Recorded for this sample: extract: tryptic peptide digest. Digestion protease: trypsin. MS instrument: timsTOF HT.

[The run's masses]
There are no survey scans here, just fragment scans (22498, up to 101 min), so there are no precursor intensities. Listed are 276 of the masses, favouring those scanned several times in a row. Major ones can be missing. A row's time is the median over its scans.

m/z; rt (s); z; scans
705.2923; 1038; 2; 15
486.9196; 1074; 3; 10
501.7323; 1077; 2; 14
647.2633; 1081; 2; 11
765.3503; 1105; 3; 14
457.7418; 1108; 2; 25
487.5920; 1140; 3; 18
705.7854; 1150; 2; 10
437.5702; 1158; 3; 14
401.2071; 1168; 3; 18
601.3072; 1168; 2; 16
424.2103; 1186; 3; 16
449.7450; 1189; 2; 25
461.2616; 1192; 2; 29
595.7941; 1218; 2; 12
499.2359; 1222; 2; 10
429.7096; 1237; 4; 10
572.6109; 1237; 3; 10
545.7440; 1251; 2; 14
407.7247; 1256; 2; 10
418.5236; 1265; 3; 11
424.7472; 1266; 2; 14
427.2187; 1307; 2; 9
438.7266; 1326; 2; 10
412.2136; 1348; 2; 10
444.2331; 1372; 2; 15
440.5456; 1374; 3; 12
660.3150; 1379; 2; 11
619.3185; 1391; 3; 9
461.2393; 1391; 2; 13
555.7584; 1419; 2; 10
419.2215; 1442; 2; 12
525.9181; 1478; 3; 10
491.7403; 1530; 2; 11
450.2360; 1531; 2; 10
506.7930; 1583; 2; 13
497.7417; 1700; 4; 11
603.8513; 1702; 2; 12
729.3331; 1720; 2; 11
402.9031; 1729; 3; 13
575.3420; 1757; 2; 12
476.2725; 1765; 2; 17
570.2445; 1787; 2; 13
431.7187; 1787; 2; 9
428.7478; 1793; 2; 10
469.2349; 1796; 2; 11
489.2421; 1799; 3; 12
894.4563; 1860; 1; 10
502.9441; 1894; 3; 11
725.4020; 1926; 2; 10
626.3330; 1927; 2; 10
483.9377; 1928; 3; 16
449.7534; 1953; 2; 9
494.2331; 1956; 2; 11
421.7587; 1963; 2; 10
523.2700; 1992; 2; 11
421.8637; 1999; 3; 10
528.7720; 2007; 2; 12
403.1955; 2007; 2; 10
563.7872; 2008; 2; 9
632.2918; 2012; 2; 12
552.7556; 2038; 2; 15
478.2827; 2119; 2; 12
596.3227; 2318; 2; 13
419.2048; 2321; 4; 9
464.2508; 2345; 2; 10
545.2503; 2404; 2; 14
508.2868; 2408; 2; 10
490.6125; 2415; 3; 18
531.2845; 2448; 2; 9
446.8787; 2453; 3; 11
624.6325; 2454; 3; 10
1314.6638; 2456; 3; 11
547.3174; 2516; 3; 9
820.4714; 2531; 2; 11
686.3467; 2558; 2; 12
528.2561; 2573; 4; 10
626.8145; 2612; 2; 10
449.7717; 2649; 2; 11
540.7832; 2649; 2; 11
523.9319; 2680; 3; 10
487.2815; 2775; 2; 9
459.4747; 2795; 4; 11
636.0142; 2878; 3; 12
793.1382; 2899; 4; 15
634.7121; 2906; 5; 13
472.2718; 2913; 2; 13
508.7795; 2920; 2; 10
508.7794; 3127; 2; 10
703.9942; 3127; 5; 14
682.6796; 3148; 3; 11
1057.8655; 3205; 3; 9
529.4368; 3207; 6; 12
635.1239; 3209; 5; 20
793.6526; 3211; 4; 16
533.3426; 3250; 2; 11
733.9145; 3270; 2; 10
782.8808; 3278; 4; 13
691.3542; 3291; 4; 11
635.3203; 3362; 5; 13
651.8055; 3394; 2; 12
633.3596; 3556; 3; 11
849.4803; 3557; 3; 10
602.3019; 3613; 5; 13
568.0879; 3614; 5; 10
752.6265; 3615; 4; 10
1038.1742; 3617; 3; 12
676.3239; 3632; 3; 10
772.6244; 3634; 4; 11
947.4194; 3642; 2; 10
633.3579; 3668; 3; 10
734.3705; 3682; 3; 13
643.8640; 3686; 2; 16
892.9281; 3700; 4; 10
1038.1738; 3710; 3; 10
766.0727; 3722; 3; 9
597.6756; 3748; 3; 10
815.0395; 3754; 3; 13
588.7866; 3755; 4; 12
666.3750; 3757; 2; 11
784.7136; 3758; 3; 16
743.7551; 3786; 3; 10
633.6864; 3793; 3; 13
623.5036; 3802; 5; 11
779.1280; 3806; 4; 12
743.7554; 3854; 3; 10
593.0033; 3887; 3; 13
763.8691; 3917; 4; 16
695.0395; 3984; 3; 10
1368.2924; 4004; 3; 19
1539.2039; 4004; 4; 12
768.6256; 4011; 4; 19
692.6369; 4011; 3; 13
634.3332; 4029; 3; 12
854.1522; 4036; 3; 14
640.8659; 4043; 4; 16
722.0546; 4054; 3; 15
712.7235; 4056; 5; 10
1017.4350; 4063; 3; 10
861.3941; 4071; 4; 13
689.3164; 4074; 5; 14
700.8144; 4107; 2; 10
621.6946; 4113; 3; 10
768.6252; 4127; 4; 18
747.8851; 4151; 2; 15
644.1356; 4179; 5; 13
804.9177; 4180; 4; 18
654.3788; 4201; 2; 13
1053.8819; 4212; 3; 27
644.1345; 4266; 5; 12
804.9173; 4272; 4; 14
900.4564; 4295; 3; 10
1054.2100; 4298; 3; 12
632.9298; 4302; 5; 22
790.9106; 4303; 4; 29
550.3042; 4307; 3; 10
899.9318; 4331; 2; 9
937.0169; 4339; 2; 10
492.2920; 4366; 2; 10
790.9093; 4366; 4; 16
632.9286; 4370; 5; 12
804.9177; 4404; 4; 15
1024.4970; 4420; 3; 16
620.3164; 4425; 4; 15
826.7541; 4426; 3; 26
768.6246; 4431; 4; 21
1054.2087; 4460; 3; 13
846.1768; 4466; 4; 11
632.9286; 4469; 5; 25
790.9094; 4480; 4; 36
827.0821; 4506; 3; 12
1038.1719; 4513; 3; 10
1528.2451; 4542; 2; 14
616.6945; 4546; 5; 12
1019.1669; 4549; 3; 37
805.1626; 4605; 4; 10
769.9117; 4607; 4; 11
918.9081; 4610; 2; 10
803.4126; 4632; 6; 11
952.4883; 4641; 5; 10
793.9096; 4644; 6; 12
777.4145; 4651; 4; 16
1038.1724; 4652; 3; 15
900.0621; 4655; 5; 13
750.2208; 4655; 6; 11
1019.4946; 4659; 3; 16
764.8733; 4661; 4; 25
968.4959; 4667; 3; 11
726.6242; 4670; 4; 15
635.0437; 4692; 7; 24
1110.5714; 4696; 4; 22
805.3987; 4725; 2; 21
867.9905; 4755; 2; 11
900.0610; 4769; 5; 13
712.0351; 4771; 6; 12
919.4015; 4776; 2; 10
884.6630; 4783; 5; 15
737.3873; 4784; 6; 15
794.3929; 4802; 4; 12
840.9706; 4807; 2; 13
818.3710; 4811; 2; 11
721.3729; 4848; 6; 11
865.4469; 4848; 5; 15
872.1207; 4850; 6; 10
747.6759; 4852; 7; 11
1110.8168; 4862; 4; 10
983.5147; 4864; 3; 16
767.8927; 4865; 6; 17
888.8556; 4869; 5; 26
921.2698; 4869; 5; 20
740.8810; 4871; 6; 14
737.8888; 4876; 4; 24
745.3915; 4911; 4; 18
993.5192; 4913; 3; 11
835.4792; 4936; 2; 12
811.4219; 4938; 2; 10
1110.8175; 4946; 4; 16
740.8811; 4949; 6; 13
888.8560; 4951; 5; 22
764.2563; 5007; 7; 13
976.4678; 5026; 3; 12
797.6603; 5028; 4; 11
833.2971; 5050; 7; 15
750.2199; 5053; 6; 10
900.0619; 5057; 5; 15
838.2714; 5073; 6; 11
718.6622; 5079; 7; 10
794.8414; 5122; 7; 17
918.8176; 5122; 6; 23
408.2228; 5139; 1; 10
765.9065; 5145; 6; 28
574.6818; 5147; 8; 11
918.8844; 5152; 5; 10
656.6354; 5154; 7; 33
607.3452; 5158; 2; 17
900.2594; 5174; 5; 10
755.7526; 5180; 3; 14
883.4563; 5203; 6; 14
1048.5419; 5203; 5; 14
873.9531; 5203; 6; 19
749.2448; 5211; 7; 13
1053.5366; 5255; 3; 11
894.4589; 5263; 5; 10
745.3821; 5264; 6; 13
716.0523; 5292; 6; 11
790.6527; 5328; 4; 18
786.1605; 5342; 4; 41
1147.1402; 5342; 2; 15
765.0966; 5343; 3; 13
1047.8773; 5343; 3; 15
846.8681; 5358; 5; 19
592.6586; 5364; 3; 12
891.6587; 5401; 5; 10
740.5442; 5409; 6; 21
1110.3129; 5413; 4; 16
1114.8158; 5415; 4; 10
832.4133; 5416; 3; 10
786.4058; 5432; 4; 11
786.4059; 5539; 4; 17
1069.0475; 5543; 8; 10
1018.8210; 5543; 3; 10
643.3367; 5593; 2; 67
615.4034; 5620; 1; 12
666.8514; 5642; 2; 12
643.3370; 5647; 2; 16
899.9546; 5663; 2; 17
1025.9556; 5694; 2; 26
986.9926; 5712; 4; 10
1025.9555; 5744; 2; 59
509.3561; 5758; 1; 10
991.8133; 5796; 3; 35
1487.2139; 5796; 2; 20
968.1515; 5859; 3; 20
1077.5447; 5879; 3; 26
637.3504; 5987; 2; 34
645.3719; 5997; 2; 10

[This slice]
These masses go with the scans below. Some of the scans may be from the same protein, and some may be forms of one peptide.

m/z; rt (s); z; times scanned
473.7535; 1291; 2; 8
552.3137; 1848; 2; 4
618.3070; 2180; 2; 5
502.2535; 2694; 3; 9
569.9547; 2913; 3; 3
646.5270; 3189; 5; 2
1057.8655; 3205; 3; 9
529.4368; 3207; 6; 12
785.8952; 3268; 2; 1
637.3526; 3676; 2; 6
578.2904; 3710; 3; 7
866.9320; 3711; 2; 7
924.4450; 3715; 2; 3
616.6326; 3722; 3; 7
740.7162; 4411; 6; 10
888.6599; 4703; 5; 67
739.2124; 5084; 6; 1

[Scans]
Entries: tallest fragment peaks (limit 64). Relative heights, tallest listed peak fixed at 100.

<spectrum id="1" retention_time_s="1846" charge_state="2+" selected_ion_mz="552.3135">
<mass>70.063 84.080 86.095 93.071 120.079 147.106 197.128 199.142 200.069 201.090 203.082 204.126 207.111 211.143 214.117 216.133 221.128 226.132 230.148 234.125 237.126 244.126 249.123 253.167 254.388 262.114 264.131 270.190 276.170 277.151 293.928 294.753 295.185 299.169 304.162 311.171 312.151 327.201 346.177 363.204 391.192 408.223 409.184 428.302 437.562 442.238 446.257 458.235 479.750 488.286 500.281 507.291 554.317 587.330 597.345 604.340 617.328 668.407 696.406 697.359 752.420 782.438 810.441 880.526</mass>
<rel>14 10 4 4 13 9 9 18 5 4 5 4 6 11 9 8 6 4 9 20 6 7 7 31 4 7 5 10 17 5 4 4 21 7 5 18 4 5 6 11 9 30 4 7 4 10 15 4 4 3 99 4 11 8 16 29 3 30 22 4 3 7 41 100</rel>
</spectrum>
Ions assigned: -
Candidate sequences: no peptide assigned

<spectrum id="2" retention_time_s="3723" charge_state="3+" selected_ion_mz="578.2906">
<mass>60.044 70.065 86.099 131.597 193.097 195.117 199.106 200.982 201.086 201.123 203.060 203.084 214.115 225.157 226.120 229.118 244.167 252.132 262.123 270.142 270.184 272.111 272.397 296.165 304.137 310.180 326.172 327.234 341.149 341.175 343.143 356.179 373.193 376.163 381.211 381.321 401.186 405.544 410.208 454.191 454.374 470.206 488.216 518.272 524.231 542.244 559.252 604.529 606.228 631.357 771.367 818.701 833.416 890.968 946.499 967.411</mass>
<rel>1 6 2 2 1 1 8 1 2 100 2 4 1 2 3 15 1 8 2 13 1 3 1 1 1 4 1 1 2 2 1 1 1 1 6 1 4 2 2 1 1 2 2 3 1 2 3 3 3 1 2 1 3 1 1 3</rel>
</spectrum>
Ions assigned: 310.180 y2 +YK; 381.211 y3 +A; 518.272 y4 +H; 631.357 y5 +L; 833.416 y7 +SD; 946.499 y8 +L; 229.118 b2 +DL; 326.172 b3 +P; 201.123 a2; 199.106 int PT; 203.084 int AM; 401.186 int PTAM; 488.216 int PTAMS; 559.252 int PTAMSA; 60.044 imm. S; 70.065 imm. P
Candidate sequences:
1. DLPTAMSALSDLHAYK, probability 99%
From: Hemoglobin subunit alpha (HBA, P07405) (or a close relative)

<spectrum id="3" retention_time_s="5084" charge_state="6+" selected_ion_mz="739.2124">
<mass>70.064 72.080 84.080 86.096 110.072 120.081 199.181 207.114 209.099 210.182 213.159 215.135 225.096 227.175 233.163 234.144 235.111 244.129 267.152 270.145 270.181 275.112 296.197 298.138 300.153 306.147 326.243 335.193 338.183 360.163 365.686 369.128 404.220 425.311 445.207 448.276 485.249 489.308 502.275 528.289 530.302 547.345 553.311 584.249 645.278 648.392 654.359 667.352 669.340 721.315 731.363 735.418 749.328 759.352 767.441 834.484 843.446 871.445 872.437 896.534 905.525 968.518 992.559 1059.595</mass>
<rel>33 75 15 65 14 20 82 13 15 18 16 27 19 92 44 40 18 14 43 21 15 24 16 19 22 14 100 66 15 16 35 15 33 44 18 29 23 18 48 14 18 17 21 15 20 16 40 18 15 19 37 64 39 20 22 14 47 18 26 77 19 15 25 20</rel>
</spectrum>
Ions assigned: 234.144 y2 +SK; 335.193 y3 +T; 448.276 y4 +L; 547.345 y5 +V; 648.392 y6 +T; 735.418 y7 +S; 834.484 y8 +V; 905.525 y9 +A; 992.559 y10 +S; 485.249 b4; 749.328 b6 +C(triox)L; 233.163 a2; 270.145 int TPA; 298.138 int PAE; 326.243 int LLV; 338.183 int LSH; 445.207 int PAEF; 70.064 imm. P; 72.080 imm. V; 84.080 imm. K-NH3; 86.096 imm. L/I; 110.072 imm. H; 120.081 imm. F
Candidate sequences:
1. FLSHC(triox)LLVTLAC(cam)HHPAEFTPAVHASLDKFFSAVSTVLTSK, probability 40%
From: Hemoglobin subunit alpha (HBA, P07405) (or a close relative), if the peptide is right

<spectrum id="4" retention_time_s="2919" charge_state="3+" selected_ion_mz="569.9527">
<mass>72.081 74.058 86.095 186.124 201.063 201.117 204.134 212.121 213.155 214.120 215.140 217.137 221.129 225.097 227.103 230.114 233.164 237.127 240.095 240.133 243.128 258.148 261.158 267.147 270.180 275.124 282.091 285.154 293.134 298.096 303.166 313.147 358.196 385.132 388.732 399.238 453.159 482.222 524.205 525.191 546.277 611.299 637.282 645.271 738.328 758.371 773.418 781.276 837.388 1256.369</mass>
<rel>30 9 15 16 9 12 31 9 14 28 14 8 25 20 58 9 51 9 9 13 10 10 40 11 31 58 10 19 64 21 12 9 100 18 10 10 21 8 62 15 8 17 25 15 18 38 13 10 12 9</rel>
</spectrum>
Ions assigned: 293.134 y2 +HH; 453.159 y3 +C(cam); 524.205 y4 +A; 637.282 y5 +L; 738.328 y6 +T; 837.388 y7 +V; 261.158 b2 +FL; 243.128 b4(2+) +SH; 645.271 b5 +C(cam); 758.371 b6 +L; 275.124 y2-H2O; 233.164 a2; 72.081 imm. V; 86.095 imm. L/I
Candidate sequences:
1. FLSHC(cam)LLVTLAC(cam)HH, probability 99%
From: Hemoglobin subunit alpha (HBA, P07405) (or a close relative)

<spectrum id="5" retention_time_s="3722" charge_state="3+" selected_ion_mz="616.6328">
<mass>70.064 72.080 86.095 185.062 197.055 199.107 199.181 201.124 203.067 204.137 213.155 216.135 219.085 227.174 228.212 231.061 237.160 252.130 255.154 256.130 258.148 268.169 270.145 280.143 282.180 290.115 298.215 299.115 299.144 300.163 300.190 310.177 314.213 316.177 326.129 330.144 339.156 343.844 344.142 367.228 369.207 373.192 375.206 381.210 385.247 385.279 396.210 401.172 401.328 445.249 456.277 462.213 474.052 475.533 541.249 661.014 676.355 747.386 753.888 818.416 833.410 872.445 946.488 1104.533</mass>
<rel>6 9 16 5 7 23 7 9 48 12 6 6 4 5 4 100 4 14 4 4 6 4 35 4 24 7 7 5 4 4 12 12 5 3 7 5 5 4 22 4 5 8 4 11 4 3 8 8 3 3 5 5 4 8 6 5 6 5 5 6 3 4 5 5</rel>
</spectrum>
Relative to scan 2, the neutral mass is about 115.03 Da heavier. Shared peaks include scan 2's y2, y3, y7 and y8. Moved by the same mass: scan 2's b2 to 344.142 (b3 here).
Ions assigned: 310.177 y2 +YK; 381.210 y3 +A; 316.177 y5(2+) +LH; 833.410 y7 +SD; 946.488 y8 +L; 231.061 b2 +DD; 344.142 b3 +L; 326.129 b3-H2O; 203.067 a2; 290.115 int AMS; 70.064 imm. P; 86.095 imm. L/I
Candidate sequences:
1. DDLPTAMSALSDLHAYK, probability 65%
From: Hemoglobin subunit alpha (HBA, P07405) (or a close relative), if the peptide is right

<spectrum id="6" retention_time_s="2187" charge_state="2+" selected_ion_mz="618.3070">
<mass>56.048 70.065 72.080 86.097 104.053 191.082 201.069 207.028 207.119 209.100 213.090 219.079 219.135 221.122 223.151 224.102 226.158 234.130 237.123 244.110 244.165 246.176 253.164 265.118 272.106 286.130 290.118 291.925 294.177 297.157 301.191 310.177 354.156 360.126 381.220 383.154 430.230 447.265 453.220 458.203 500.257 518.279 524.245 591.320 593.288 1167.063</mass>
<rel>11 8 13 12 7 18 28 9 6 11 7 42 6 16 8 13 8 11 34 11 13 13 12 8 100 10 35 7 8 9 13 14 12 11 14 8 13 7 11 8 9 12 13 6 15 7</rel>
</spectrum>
Relative to scan 2, the neutral mass is about 497.25 Da lighter. Shared peaks include scan 2's y2, y3 and y4.
Ions assigned: 310.177 y2 +YK; 381.220 y3 +A; 518.279 y4 +H; 219.079 b2 +MS; 290.118 b3 +A; 500.257 y9-H2O(2+); 201.069 b2-H2O; 272.106 b3-H2O; 191.082 a2; 86.097 imm. L/I; 104.053 imm. M
Candidate sequences:
1. MSALSDLHAYK, probability 99%
From: Hemoglobin subunit alpha (HBA, P07405) (or a close relative)

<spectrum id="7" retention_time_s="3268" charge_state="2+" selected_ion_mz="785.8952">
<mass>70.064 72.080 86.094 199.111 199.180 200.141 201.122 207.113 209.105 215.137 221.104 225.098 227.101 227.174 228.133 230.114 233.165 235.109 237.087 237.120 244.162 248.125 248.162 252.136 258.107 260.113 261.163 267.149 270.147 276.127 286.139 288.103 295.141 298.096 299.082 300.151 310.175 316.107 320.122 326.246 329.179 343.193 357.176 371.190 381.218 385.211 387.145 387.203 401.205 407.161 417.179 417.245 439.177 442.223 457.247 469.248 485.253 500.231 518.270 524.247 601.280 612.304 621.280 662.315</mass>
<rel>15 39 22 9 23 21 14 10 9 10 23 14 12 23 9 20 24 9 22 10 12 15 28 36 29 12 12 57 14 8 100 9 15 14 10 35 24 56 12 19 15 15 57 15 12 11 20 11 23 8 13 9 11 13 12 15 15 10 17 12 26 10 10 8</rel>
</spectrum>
Compared with scan 4, the neutral mass is about 137.06 Da lighter. Recurring here: scan 4's b2. Shifted by that mass: that scan's y3 to 316.107 (y2 here), y4 to 387.145 (y3 here), y5 to 500.231 (y4 here), y6 to 601.280 (y5 here).
Ions assigned: 316.107 y2 +C(cam)H; 387.145 y3 +A; 500.231 y4 +L; 601.280 y5 +T; 612.304 y10(2+); 261.163 b2 +FL; 485.253 b4 +SH; 298.096 y2-H2O; 233.165 a2; 72.080 imm. V; 86.094 imm. L/I
Candidate sequences:
1. FLSHC(cam)LLVTLAC(cam)H, probability 99%
From: Hemoglobin subunit alpha (HBA, P07405) (or a close relative)

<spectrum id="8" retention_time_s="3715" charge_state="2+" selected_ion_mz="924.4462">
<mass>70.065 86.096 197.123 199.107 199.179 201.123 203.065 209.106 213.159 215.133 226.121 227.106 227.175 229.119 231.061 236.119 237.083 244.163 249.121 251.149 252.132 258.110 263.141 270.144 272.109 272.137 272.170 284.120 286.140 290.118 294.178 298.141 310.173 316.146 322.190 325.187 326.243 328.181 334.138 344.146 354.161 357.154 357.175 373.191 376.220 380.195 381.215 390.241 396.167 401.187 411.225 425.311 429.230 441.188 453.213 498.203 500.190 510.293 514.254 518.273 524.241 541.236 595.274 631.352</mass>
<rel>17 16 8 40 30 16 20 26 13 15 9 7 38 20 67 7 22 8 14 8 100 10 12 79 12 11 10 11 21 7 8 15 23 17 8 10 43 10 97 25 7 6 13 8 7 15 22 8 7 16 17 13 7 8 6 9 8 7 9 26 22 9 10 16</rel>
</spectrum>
Compared with scan 2, the neutral mass is about 115.03 Da heavier. The peaks in common include that scan's y2, y3, y4 and y5. Shifted by that mass: that scan's b2 to 344.146 (b3 here).
Ions assigned: 310.173 y2 +YK; 381.215 y3 +A; 518.273 y4 +H; 631.352 y5 +L; 231.061 b2 +DD; 344.146 b3 +L; 524.241 b5-H2O; 595.274 b6-H2O; 203.065 a2; 252.132 int PTA-H2O; 270.144 int PTA; 272.109 int AMS-H2O; 290.118 int AMS; 322.190 int LHA; 401.187 int PTAM; 453.213 int SDLH; 70.065 imm. P; 86.096 imm. L/I
Candidate sequences:
1. DDLPTAMSALSDLHAYK, probability 65%
From: Hemoglobin subunit alpha (HBA, P07405) (or a close relative), if the peptide is right

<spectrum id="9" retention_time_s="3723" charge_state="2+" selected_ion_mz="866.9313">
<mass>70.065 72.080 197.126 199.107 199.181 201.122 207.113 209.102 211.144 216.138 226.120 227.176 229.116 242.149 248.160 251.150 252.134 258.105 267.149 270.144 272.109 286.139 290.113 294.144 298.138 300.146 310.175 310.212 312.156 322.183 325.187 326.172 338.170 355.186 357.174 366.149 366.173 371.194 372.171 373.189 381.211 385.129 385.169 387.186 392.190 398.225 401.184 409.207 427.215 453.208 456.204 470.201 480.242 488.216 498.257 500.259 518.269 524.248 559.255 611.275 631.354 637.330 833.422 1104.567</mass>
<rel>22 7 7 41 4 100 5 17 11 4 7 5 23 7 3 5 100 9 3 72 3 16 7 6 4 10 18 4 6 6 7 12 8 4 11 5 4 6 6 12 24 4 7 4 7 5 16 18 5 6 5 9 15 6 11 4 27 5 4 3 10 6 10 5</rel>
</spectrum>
Same neutral mass as scan 2, in a different charge state and at about the same time. Recurring here: scan 2's b2, b3, y2, y3, y4, y5 and y7.
Ions assigned: 310.175 y2 +YK; 381.211 y3 +A; 518.269 y4 +H; 631.354 y5 +L; 833.422 y7 +SD; 1104.567 y10 +SAL; 229.116 b2 +DL; 326.172 b3 +P; 427.215 b4 +T; 498.257 b5 +A; 500.259 y9-H2O(2+); 409.207 b4-H2O; 480.242 b5-H2O; 611.275 b6-H2O; 201.122 a2; 252.134 int PTA-H2O; 270.144 int PTA; 322.183 int LHA; 366.173 int DLH; 387.186 int ALSD; 401.184 int PTAM; 453.208 int SDLH; 488.216 int PTAMS; 559.255 int PTAMSA; 70.065 imm. P
Candidate sequences:
1. DLPTAMSALSDLHAYK, probability 99%
From: Hemoglobin subunit alpha (HBA, P07405) (or a close relative)

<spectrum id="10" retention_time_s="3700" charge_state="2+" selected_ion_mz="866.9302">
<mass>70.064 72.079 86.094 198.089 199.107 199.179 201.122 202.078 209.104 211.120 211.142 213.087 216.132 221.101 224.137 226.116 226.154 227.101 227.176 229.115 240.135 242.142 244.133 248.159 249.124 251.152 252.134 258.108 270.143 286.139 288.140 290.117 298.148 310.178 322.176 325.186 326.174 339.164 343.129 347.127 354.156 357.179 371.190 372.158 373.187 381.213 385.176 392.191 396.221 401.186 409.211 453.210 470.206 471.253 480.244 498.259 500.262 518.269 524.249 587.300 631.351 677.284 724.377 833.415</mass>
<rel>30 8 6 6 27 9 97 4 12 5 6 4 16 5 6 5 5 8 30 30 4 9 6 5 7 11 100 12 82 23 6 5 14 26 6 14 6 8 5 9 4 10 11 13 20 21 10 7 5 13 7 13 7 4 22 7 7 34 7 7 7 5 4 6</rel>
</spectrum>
Same precursor as scan 9 and at about the same time. Shared peaks include scan 9's b2, b3, b5, y2, y3, y4, y5 and y7.
Ions assigned: 310.178 y2 +YK; 381.213 y3 +A; 518.269 y4 +H; 631.351 y5 +L; 833.415 y7 +SD; 229.115 b2 +DL; 326.174 b3 +P; 498.259 b5 +TA; 500.262 y9-H2O(2+); 409.211 b4-H2O; 480.244 b5-H2O; 201.122 a2; 252.134 int PTA-H2O; 270.143 int PTA; 290.117 int AMS; 401.186 int PTAM; 453.210 int SDLH; 70.064 imm. P; 86.094 imm. L/I
Candidate sequences:
1. DLPTAMSALSDLHAYK, probability 99%
From: Hemoglobin subunit alpha (HBA, P07405) (or a close relative)

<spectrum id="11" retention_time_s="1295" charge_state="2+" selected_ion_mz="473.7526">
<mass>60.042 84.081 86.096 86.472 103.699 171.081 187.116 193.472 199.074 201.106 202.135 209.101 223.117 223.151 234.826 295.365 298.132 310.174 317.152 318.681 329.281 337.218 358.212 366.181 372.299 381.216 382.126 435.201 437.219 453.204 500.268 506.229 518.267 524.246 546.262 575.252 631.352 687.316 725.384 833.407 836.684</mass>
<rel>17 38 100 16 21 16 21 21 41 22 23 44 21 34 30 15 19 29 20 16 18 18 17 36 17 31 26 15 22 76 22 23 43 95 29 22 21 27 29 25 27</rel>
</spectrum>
Compared with scan 6, this peptide measures about 289.11 Da lighter. The peaks in common include that scan's y2, y3 and y4.
Ions assigned: 310.174 y2 +YK; 381.216 y3 +A; 518.267 y4 +H; 631.352 y5 +L; 833.407 y7 +SD; 453.204 int SDLH; 84.081 imm. K-NH3; 86.096 imm. L/I
Candidate sequences:
1. LSDLHAYK, probability 99%
From: Hemoglobin subunit alpha (HBA, P07405) (or a close relative)

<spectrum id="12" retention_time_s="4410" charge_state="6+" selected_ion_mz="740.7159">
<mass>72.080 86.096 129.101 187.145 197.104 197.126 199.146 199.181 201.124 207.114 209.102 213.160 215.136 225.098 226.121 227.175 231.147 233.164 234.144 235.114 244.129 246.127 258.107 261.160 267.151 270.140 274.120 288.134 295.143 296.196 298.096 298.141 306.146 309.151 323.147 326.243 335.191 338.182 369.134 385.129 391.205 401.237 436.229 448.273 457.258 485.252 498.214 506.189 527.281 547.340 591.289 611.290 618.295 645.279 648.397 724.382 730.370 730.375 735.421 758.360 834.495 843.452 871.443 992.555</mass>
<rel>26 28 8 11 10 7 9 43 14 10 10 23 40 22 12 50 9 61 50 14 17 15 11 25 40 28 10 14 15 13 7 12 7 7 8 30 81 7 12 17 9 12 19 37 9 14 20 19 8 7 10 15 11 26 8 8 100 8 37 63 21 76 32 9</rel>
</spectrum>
Relative to scan 4, this peptide measures about 2731.42 Da heavier. Shared peaks include scan 4's b2, b5 and b6.
Ions assigned: 234.144 y2 +SK; 335.191 y3 +T; 448.273 y4 +L; 547.340 y5 +V; 648.397 y6 +T; 735.421 y7 +S; 834.495 y8 +V; 992.555 y10 +SA; 261.160 b2 +FL; 485.252 b4 +SH; 645.279 b5 +C(cam); 323.147 b5(2+); 758.360 b6 +L; 871.443 b7 +L; 436.229 b7(2+); 129.101 y1-H2O; 527.281 b9-H2O(2+); 233.164 a2; 730.370 a6; 843.452 a7; 288.134 int FSA-H2O; 298.141 int PAE; 306.146 int FSA; 326.243 int LLV; 338.182 int LSH; 369.134 int AC(cam)H; 385.129 int SHC(cam); 401.237 int STVL; 498.214 int LSHC(cam); 506.189 int AC(cam)HH; 72.080 imm. V; 86.096 imm. L/I
Candidate sequences:
1. FLSHC(cam)LLVTLAC(cam)HHPAEFTPAVHASLDKFFSAVSTVLTSK, probability 90%
From: Hemoglobin subunit alpha (HBA, P07405) (or a close relative)

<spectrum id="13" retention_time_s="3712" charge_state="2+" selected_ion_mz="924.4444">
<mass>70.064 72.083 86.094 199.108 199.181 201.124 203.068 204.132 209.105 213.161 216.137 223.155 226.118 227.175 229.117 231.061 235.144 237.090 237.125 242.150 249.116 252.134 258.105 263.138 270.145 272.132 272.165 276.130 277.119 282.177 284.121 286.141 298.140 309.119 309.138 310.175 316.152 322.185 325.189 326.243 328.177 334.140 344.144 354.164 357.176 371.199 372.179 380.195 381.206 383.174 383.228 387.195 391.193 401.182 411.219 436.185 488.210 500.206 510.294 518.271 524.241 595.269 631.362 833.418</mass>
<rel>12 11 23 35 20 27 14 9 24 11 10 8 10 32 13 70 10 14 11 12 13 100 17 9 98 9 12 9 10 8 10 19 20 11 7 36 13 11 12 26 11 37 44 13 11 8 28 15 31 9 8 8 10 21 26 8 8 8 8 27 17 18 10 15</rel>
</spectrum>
Against scan 2, this peptide measures about 115.02 Da heavier. Recurring here: scan 2's y2, y4, y5 and y7. Shifted by that mass: scan 2's b2 to 344.144 (b3 here).
Ions assigned: 310.175 y2 +YK; 518.271 y4 +HA; 631.362 y5 +L; 833.418 y7 +SD; 231.061 b2 +DD; 344.144 b3 +L; 524.241 b5-H2O; 595.269 b6-H2O; 203.068 a2; 316.152 a3; 252.134 int PTA-H2O; 270.145 int PTA; 322.185 int LHA; 383.228 int LPTA; 401.182 int PTAM; 70.064 imm. P; 86.094 imm. L/I
Candidate sequences:
1. DDLPTAMSALSDLHAYK, probability 80%
From: Hemoglobin subunit alpha (HBA, P07405) (or a close relative), if the peptide is right

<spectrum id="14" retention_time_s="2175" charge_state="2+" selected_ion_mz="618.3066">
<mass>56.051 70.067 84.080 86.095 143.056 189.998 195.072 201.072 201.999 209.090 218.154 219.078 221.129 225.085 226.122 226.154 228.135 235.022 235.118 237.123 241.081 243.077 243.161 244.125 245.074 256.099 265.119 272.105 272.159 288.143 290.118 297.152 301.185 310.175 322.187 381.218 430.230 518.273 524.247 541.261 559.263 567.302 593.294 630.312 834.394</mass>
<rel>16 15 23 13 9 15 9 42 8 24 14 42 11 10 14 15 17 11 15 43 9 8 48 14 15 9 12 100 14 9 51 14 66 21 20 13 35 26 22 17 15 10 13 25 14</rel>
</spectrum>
The same precursor as scan 6 and at about the same time. Recurring here: that scan's b2, b3, y2, y3 and y4.
Ions assigned: 310.175 y2 +YK; 381.218 y3 +A; 518.273 y4 +H; 219.078 b2 +MS; 290.118 b3 +A; 201.072 b2-H2O; 272.105 b3-H2O; 272.159 int SAL; 322.187 int LHA; 84.080 imm. K-NH3; 86.095 imm. L/I
Candidate sequences:
1. MSALSDLHAYK, probability 98%
From: Hemoglobin subunit alpha (HBA, P07405) (or a close relative)

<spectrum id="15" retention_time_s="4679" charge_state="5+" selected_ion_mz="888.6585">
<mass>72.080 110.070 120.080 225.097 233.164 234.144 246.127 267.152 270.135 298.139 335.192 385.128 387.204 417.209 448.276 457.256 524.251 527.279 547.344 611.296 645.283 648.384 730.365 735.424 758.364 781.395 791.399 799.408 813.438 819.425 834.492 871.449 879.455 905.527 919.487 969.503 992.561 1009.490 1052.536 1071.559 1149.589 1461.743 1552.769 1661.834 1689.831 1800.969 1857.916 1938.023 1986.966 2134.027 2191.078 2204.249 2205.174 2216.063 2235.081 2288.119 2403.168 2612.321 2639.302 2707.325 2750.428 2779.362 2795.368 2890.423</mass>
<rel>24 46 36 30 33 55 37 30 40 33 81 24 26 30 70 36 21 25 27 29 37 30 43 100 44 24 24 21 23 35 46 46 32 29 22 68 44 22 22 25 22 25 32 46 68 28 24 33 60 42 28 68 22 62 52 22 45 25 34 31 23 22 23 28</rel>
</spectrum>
The same neutral mass as scan 12, in a different charge state, but 4 min later. The peaks in common include that scan's y2, y3, y4, y5, y6, y7, y8 and y10.
Ions assigned: 234.144 y2 +SK; 335.192 y3 +T; 448.276 y4 +L; 547.344 y5 +V; 648.384 y6 +T; 735.424 y7 +S; 834.492 y8 +V; 905.527 y9 +A; 992.561 y10 +S; 1800.969 y17; 1938.023 y18 +H; 2205.174 y21 +PAV; 2750.428 y26; 645.283 b5; 758.364 b6 +L; 871.449 b7 +L; 1071.559 b9 +VT; 1552.769 b13; 1689.831 b14 +H; 1857.916 b16 +PA; 1986.966 b17 +E; 2134.027 b18 +F; 2235.081 b19 +T; 2403.168 b21 +PA; 2639.302 b23 +VH; 813.438 y15-NH3(2+); 527.279 b9-H2O(2+); 2779.362 b25-H2O; 233.164 a2; 730.365 a6; 1661.834 a14; 225.097 int SH; 298.139 int PAE; 385.128 int SHC(cam); 387.204 int C(cam)LL; 417.209 int FTPA; 72.080 imm. V; 110.070 imm. H; 120.080 imm. F
Candidate sequences:
1. FLSHC(cam)LLVTLAC(cam)HHPAEFTPAVHASLDKFFSAVSTVLTSK, probability 99%
From: Hemoglobin subunit alpha (HBA, P07405) (or a close relative)

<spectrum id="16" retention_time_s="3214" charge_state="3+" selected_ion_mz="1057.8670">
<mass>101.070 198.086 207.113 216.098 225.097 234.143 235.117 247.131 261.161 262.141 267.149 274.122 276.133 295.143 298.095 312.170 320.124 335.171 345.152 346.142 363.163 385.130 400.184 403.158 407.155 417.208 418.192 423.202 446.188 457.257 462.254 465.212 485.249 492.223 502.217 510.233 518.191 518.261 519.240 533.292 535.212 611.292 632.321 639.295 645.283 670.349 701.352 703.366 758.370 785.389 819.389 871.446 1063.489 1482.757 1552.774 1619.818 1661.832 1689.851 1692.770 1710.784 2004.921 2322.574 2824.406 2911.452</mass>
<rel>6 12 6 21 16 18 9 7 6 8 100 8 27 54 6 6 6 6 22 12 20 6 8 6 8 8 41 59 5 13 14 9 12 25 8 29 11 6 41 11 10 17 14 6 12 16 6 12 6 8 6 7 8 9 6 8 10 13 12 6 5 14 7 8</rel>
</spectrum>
Against scan 12, this peptide measures about 1267.67 Da lighter. The peaks in common include that scan's b2, b4, b5, b6 and b7.
Ions assigned: 262.141 y2 +DK; 462.254 y4 +SL; 533.292 y5 +A; 267.149 y5(2+); 670.349 y6 +H; 1482.757 y14; 1619.818 y15 +H; 2824.406 y25; 2911.452 y26 +S; 261.161 b2 +FL; 485.249 b4 +SH; 645.283 b5 +C(cam); 758.370 b6 +L; 871.446 b7 +L; 1552.774 b13; 1689.851 b14 +H; 457.257 a4; 1661.832 a14; 385.130 int SHC(cam)
Candidate sequences:
1. FLSHC(cam)LLVTLAC(cam)HHPAEFTPAVHASLDK, probability 90%
From: Hemoglobin subunit alpha (HBA, P07405) (or a close relative)

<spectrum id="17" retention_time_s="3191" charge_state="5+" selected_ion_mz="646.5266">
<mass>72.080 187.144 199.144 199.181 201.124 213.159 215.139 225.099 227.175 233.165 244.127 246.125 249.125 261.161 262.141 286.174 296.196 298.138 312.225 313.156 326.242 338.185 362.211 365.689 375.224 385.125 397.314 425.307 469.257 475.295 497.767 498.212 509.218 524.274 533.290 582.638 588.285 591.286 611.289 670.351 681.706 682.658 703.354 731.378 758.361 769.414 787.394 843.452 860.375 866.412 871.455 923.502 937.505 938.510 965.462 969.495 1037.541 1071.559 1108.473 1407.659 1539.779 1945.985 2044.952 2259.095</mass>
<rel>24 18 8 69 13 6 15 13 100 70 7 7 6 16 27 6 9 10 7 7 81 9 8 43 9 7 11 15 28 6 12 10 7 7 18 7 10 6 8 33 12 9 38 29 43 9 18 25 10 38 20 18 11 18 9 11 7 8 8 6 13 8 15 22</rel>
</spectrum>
Ions assigned: 262.141 y2 +DK; 375.224 y3 +L; 533.290 y5 +AS; 670.351 y6 +H; 769.414 y7 +V; 937.505 y9 +PA; 469.257 y9(2+); 1539.779 y14; 2044.952 y18; 2259.095 y20 +TL; 261.161 b2 +FL; 758.361 b6; 871.455 b7 +L; 1071.559 b9 +VT; 244.127 y2-H2O; 233.165 a2; 843.452 a7; 286.174 int TLA; 326.242 int LLV; 385.125 int SHC(cam); 498.212 int LSHC(cam); 72.080 imm. V
Candidate sequences:
1. FLSHC(cam)LLVTLAC(cam)HHPAE(cam)FTPAVHASLDK, probability 30%
From: Hemoglobin subunit alpha (HBA, P07405) (or a close relative), if the peptide is right

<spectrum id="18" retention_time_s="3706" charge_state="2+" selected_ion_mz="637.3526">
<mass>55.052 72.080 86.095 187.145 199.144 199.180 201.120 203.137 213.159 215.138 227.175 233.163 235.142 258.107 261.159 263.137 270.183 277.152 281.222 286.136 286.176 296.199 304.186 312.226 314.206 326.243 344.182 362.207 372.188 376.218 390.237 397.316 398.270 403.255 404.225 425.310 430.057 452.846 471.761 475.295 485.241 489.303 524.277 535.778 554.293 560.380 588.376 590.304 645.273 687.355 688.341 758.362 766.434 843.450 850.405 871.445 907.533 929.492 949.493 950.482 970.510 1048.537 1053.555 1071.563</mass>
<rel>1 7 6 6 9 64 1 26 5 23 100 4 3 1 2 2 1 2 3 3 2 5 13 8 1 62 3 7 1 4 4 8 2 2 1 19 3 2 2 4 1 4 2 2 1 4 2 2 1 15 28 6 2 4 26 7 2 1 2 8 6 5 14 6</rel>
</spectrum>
Relative to scan 4, this peptide measures about 434.15 Da lighter. Shared peaks include scan 4's b2, b5 and b6. Shifted by that mass: that scan's y5 to 203.137 (y2 here), y6 to 304.186 (y3 here).
Ions assigned: 203.137 y2 +LA; 304.186 y3 +T; 403.255 y4 +V; 261.159 b2 +FL; 645.273 b5 +SHC(cam); 758.362 b6 +L; 871.445 b7 +L; 970.510 b8 +V; 1071.563 b9 +T; 286.176 y3-H2O; 1053.555 b9-H2O; 233.163 a2; 843.450 a7; 72.080 imm. V; 86.095 imm. L/I
Candidate sequences:
1. FLSHC(cam)LLVTLA, probability 99%
From: Hemoglobin subunit alpha (HBA, P07405) (or a close relative)

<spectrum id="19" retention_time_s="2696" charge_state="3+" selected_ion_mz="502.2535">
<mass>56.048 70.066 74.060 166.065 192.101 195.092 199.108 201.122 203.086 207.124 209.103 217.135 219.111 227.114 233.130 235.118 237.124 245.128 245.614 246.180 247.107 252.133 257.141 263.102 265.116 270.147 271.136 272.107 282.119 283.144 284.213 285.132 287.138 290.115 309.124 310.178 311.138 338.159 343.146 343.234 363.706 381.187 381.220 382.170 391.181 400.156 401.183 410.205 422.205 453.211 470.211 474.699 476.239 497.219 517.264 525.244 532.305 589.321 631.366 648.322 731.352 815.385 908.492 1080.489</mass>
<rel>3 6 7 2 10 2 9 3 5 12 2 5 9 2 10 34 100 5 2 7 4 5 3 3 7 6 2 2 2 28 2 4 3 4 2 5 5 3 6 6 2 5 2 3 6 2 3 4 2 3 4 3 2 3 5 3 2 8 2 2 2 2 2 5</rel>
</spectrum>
Relative to scan 10, this peptide measures about 228.11 Da lighter. Shared peaks include scan 10's y2, y3 and y5. Moved by the same mass: that scan's b5 to 270.147 (b3 here).
Ions assigned: 74.060 y1(2+) +K; 310.178 y2 +Y; 381.220 y3 +A; 631.366 y5 +LH; 199.108 b2 +PT; 270.147 b3 +A; 401.183 b4 +M; 252.133 b3-H2O; 470.211 b5-H2O; 70.066 imm. P
Candidate sequences:
1. PTAMSALSDLHAYK, probability 65%
From: Hemoglobin subunit alpha (HBA, P07405) (or a close relative), if the peptide is right

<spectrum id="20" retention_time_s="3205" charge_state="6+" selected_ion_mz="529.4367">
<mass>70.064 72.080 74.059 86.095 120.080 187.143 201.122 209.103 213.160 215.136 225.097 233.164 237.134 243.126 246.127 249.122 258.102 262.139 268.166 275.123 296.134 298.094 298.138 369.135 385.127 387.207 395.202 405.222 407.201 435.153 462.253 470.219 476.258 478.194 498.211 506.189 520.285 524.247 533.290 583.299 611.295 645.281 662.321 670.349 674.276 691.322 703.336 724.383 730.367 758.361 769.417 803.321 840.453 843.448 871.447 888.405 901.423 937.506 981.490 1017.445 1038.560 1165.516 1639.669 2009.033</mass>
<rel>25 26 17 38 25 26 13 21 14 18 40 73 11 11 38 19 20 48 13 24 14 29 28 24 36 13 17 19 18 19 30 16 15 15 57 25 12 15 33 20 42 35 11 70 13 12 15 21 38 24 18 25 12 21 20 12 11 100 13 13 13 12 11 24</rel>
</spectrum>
Same neutral mass as scan 16, in a different charge state and at about the same time. Shared peaks include scan 16's b5, b6, b7, y2, y4, y5 and y6.
Ions assigned: 74.059 y1(2+) +K; 262.139 y2 +D; 462.253 y4 +SL; 533.290 y5 +A; 670.349 y6 +H; 769.417 y7 +V; 840.453 y8 +A; 937.506 y9 +P; 1038.560 y10 +T; 243.126 b4(2+); 645.281 b5 +C(cam); 758.361 b6 +L; 871.447 b7 +L; 233.164 a2; 730.367 a6; 843.448 a7; 268.166 int PAV; 296.134 int HAS; 298.138 int PAE; 369.135 int AC(cam)H; 385.127 int SHC(cam); 387.207 int C(cam)LL; 395.202 int VHAS; 405.222 int PAVH; 435.153 int C(cam)HH; 476.258 int PAVHA; 498.211 int LSHC(cam); 506.189 int AC(cam)HH; 70.064 imm. P; 72.080 imm. V; 86.095 imm. L/I; 120.080 imm. F
Candidate sequences:
1. FLSHC(cam)LLVTLAC(cam)HHPAEFTPAVHASLDK, probability 90%
From: Hemoglobin subunit alpha (HBA, P07405) (or a close relative)

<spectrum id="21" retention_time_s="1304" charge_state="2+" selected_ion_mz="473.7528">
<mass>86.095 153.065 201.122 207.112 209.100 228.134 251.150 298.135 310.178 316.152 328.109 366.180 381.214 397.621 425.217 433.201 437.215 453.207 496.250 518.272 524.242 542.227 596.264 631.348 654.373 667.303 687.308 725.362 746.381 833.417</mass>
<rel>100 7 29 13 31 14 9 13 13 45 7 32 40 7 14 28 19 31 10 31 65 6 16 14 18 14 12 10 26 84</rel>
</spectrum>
Same precursor as scan 11 and at about the same time. The peaks in common include scan 11's y2, y3, y4, y5 and y7.
Ions assigned: 310.178 y2 +YK; 381.214 y3 +A; 518.272 y4 +H; 631.348 y5 +L; 746.381 y6 +D; 833.417 y7 +S; 201.122 b2 +LS; 316.152 b3 +D; 298.135 b3-H2O; 251.150 int LH; 366.180 int DLH; 437.215 int DLHA; 453.207 int SDLH; 86.095 imm. L/I
Candidate sequences:
1. LSDLHAYK, probability 99%
From: Hemoglobin subunit alpha (HBA, P07405) (or a close relative)

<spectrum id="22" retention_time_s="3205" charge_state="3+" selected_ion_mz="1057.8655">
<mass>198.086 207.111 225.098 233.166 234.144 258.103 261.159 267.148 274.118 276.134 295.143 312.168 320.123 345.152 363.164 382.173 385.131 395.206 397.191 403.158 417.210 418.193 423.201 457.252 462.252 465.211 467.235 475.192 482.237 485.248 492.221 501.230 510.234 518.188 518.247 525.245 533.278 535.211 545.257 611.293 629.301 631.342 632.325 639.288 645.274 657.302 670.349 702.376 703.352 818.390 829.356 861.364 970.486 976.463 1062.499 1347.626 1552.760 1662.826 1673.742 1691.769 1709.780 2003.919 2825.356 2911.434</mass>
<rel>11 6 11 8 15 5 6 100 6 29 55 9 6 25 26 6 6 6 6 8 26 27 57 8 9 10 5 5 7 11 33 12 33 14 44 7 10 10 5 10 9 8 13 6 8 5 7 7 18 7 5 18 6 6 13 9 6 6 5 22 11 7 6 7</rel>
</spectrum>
The same neutral mass as scan 20, in a different charge state and at about the same time. The peaks in common include scan 20's b5, y4 and y6.
Ions assigned: 462.252 y4; 267.148 y5(2+) +A; 670.349 y6 +H; 2911.434 y26; 261.159 b2 +FL; 485.248 b4 +SH; 645.274 b5 +C(cam); 1552.760 b13; 467.235 b4-H2O; 233.166 a2; 457.252 a4
Candidate sequences:
1. FLSHC(cam)LLVTLAC(cam)HHPAEFTPAVHASLDK, probability 90%
From: Hemoglobin subunit alpha (HBA, P07405) (or a close relative)

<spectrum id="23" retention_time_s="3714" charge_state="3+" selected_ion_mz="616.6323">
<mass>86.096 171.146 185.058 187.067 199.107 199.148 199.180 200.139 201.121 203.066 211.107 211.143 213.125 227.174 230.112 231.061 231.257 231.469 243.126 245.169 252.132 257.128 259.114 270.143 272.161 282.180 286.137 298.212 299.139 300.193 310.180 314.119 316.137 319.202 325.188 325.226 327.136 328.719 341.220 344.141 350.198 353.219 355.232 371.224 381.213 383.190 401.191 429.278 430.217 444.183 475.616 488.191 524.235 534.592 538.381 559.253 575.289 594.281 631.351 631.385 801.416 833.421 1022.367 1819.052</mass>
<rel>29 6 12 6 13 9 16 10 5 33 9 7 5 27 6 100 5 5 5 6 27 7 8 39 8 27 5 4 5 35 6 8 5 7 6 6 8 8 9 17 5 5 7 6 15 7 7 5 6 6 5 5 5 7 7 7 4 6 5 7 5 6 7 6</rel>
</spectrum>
Compared with scan 2, this peptide measures about 115.03 Da heavier. Recurring here: scan 2's y2, y3, y5 and y7. Moved by the same mass: scan 2's b2 to 344.141 (b3 here).
Ions assigned: 310.180 y2 +YK; 381.213 y3 +A; 631.351 y5 +LH; 833.421 y7 +SD; 231.061 b2 +DD; 344.141 b3 +L; 524.235 b5-H2O; 203.066 a2; 252.132 int PTA-H2O; 270.143 int PTA; 272.161 int SAL; 559.253 int PTAMSA; 86.096 imm. L/I
Candidate sequences:
1. DDLPTAMSALSDLHAYK, probability 75%
From: Hemoglobin subunit alpha (HBA, P07405) (or a close relative), if the peptide is right

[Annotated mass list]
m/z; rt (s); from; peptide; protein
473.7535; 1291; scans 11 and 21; LSDLHAYK; HBA (or a close relative)
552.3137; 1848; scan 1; no label; -
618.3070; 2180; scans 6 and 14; MSALSDLHAYK; HBA (or a close relative)
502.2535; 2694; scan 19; PTAMSALSDLHAYK (uncertain); HBA (or a close relative), if the peptide is right
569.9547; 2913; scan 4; FLSHC(cam)LLVTLAC(cam)HH; HBA (or a close relative)
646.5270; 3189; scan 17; FLSHC(cam)LLVTLAC(cam)HHPAE(cam)FTPAVHASLDK (only a guess); HBA (or a close relative), if the peptide is right
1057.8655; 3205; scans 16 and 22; FLSHC(cam)LLVTLAC(cam)HHPAEFTPAVHASLDK; HBA (or a close relative)
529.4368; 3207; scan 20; FLSHC(cam)LLVTLAC(cam)HHPAEFTPAVHASLDK; HBA (or a close relative)
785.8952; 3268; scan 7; FLSHC(cam)LLVTLAC(cam)H; HBA (or a close relative)
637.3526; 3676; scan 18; FLSHC(cam)LLVTLA; HBA (or a close relative)
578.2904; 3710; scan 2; DLPTAMSALSDLHAYK; HBA (or a close relative)
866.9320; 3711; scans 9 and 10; DLPTAMSALSDLHAYK; HBA (or a close relative)
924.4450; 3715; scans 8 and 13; DDLPTAMSALSDLHAYK (uncertain); HBA (or a close relative), if the peptide is right
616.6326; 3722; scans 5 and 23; DDLPTAMSALSDLHAYK (uncertain); HBA (or a close relative), if the peptide is right
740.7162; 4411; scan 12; FLSHC(cam)LLVTLAC(cam)HHPAEFTPAVHASLDKFFSAVSTVLTSK; HBA (or a close relative)
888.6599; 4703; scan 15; FLSHC(cam)LLVTLAC(cam)HHPAEFTPAVHASLDKFFSAVSTVLTSK; HBA (or a close relative)
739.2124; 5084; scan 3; FLSHC(triox)LLVTLAC(cam)HHPAEFTPAVHASLDKFFSAVSTVLTSK (only a guess); HBA (or a close relative), if the peptide is right

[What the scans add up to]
- Scans 2, 4, 6, 7, 9, 10, 11, 12, 14, 15, 16, 18, 20, 21 and 22: 8 peptides of Hemoglobin subunit alpha (HBA, P07405). These scans cover residues 75-90 and 100-139 of its 141 residues. 1 of the peptides could also come from a close relative. Scans 3, 5, 8, 13, 17, 19 and 23 may belong here too.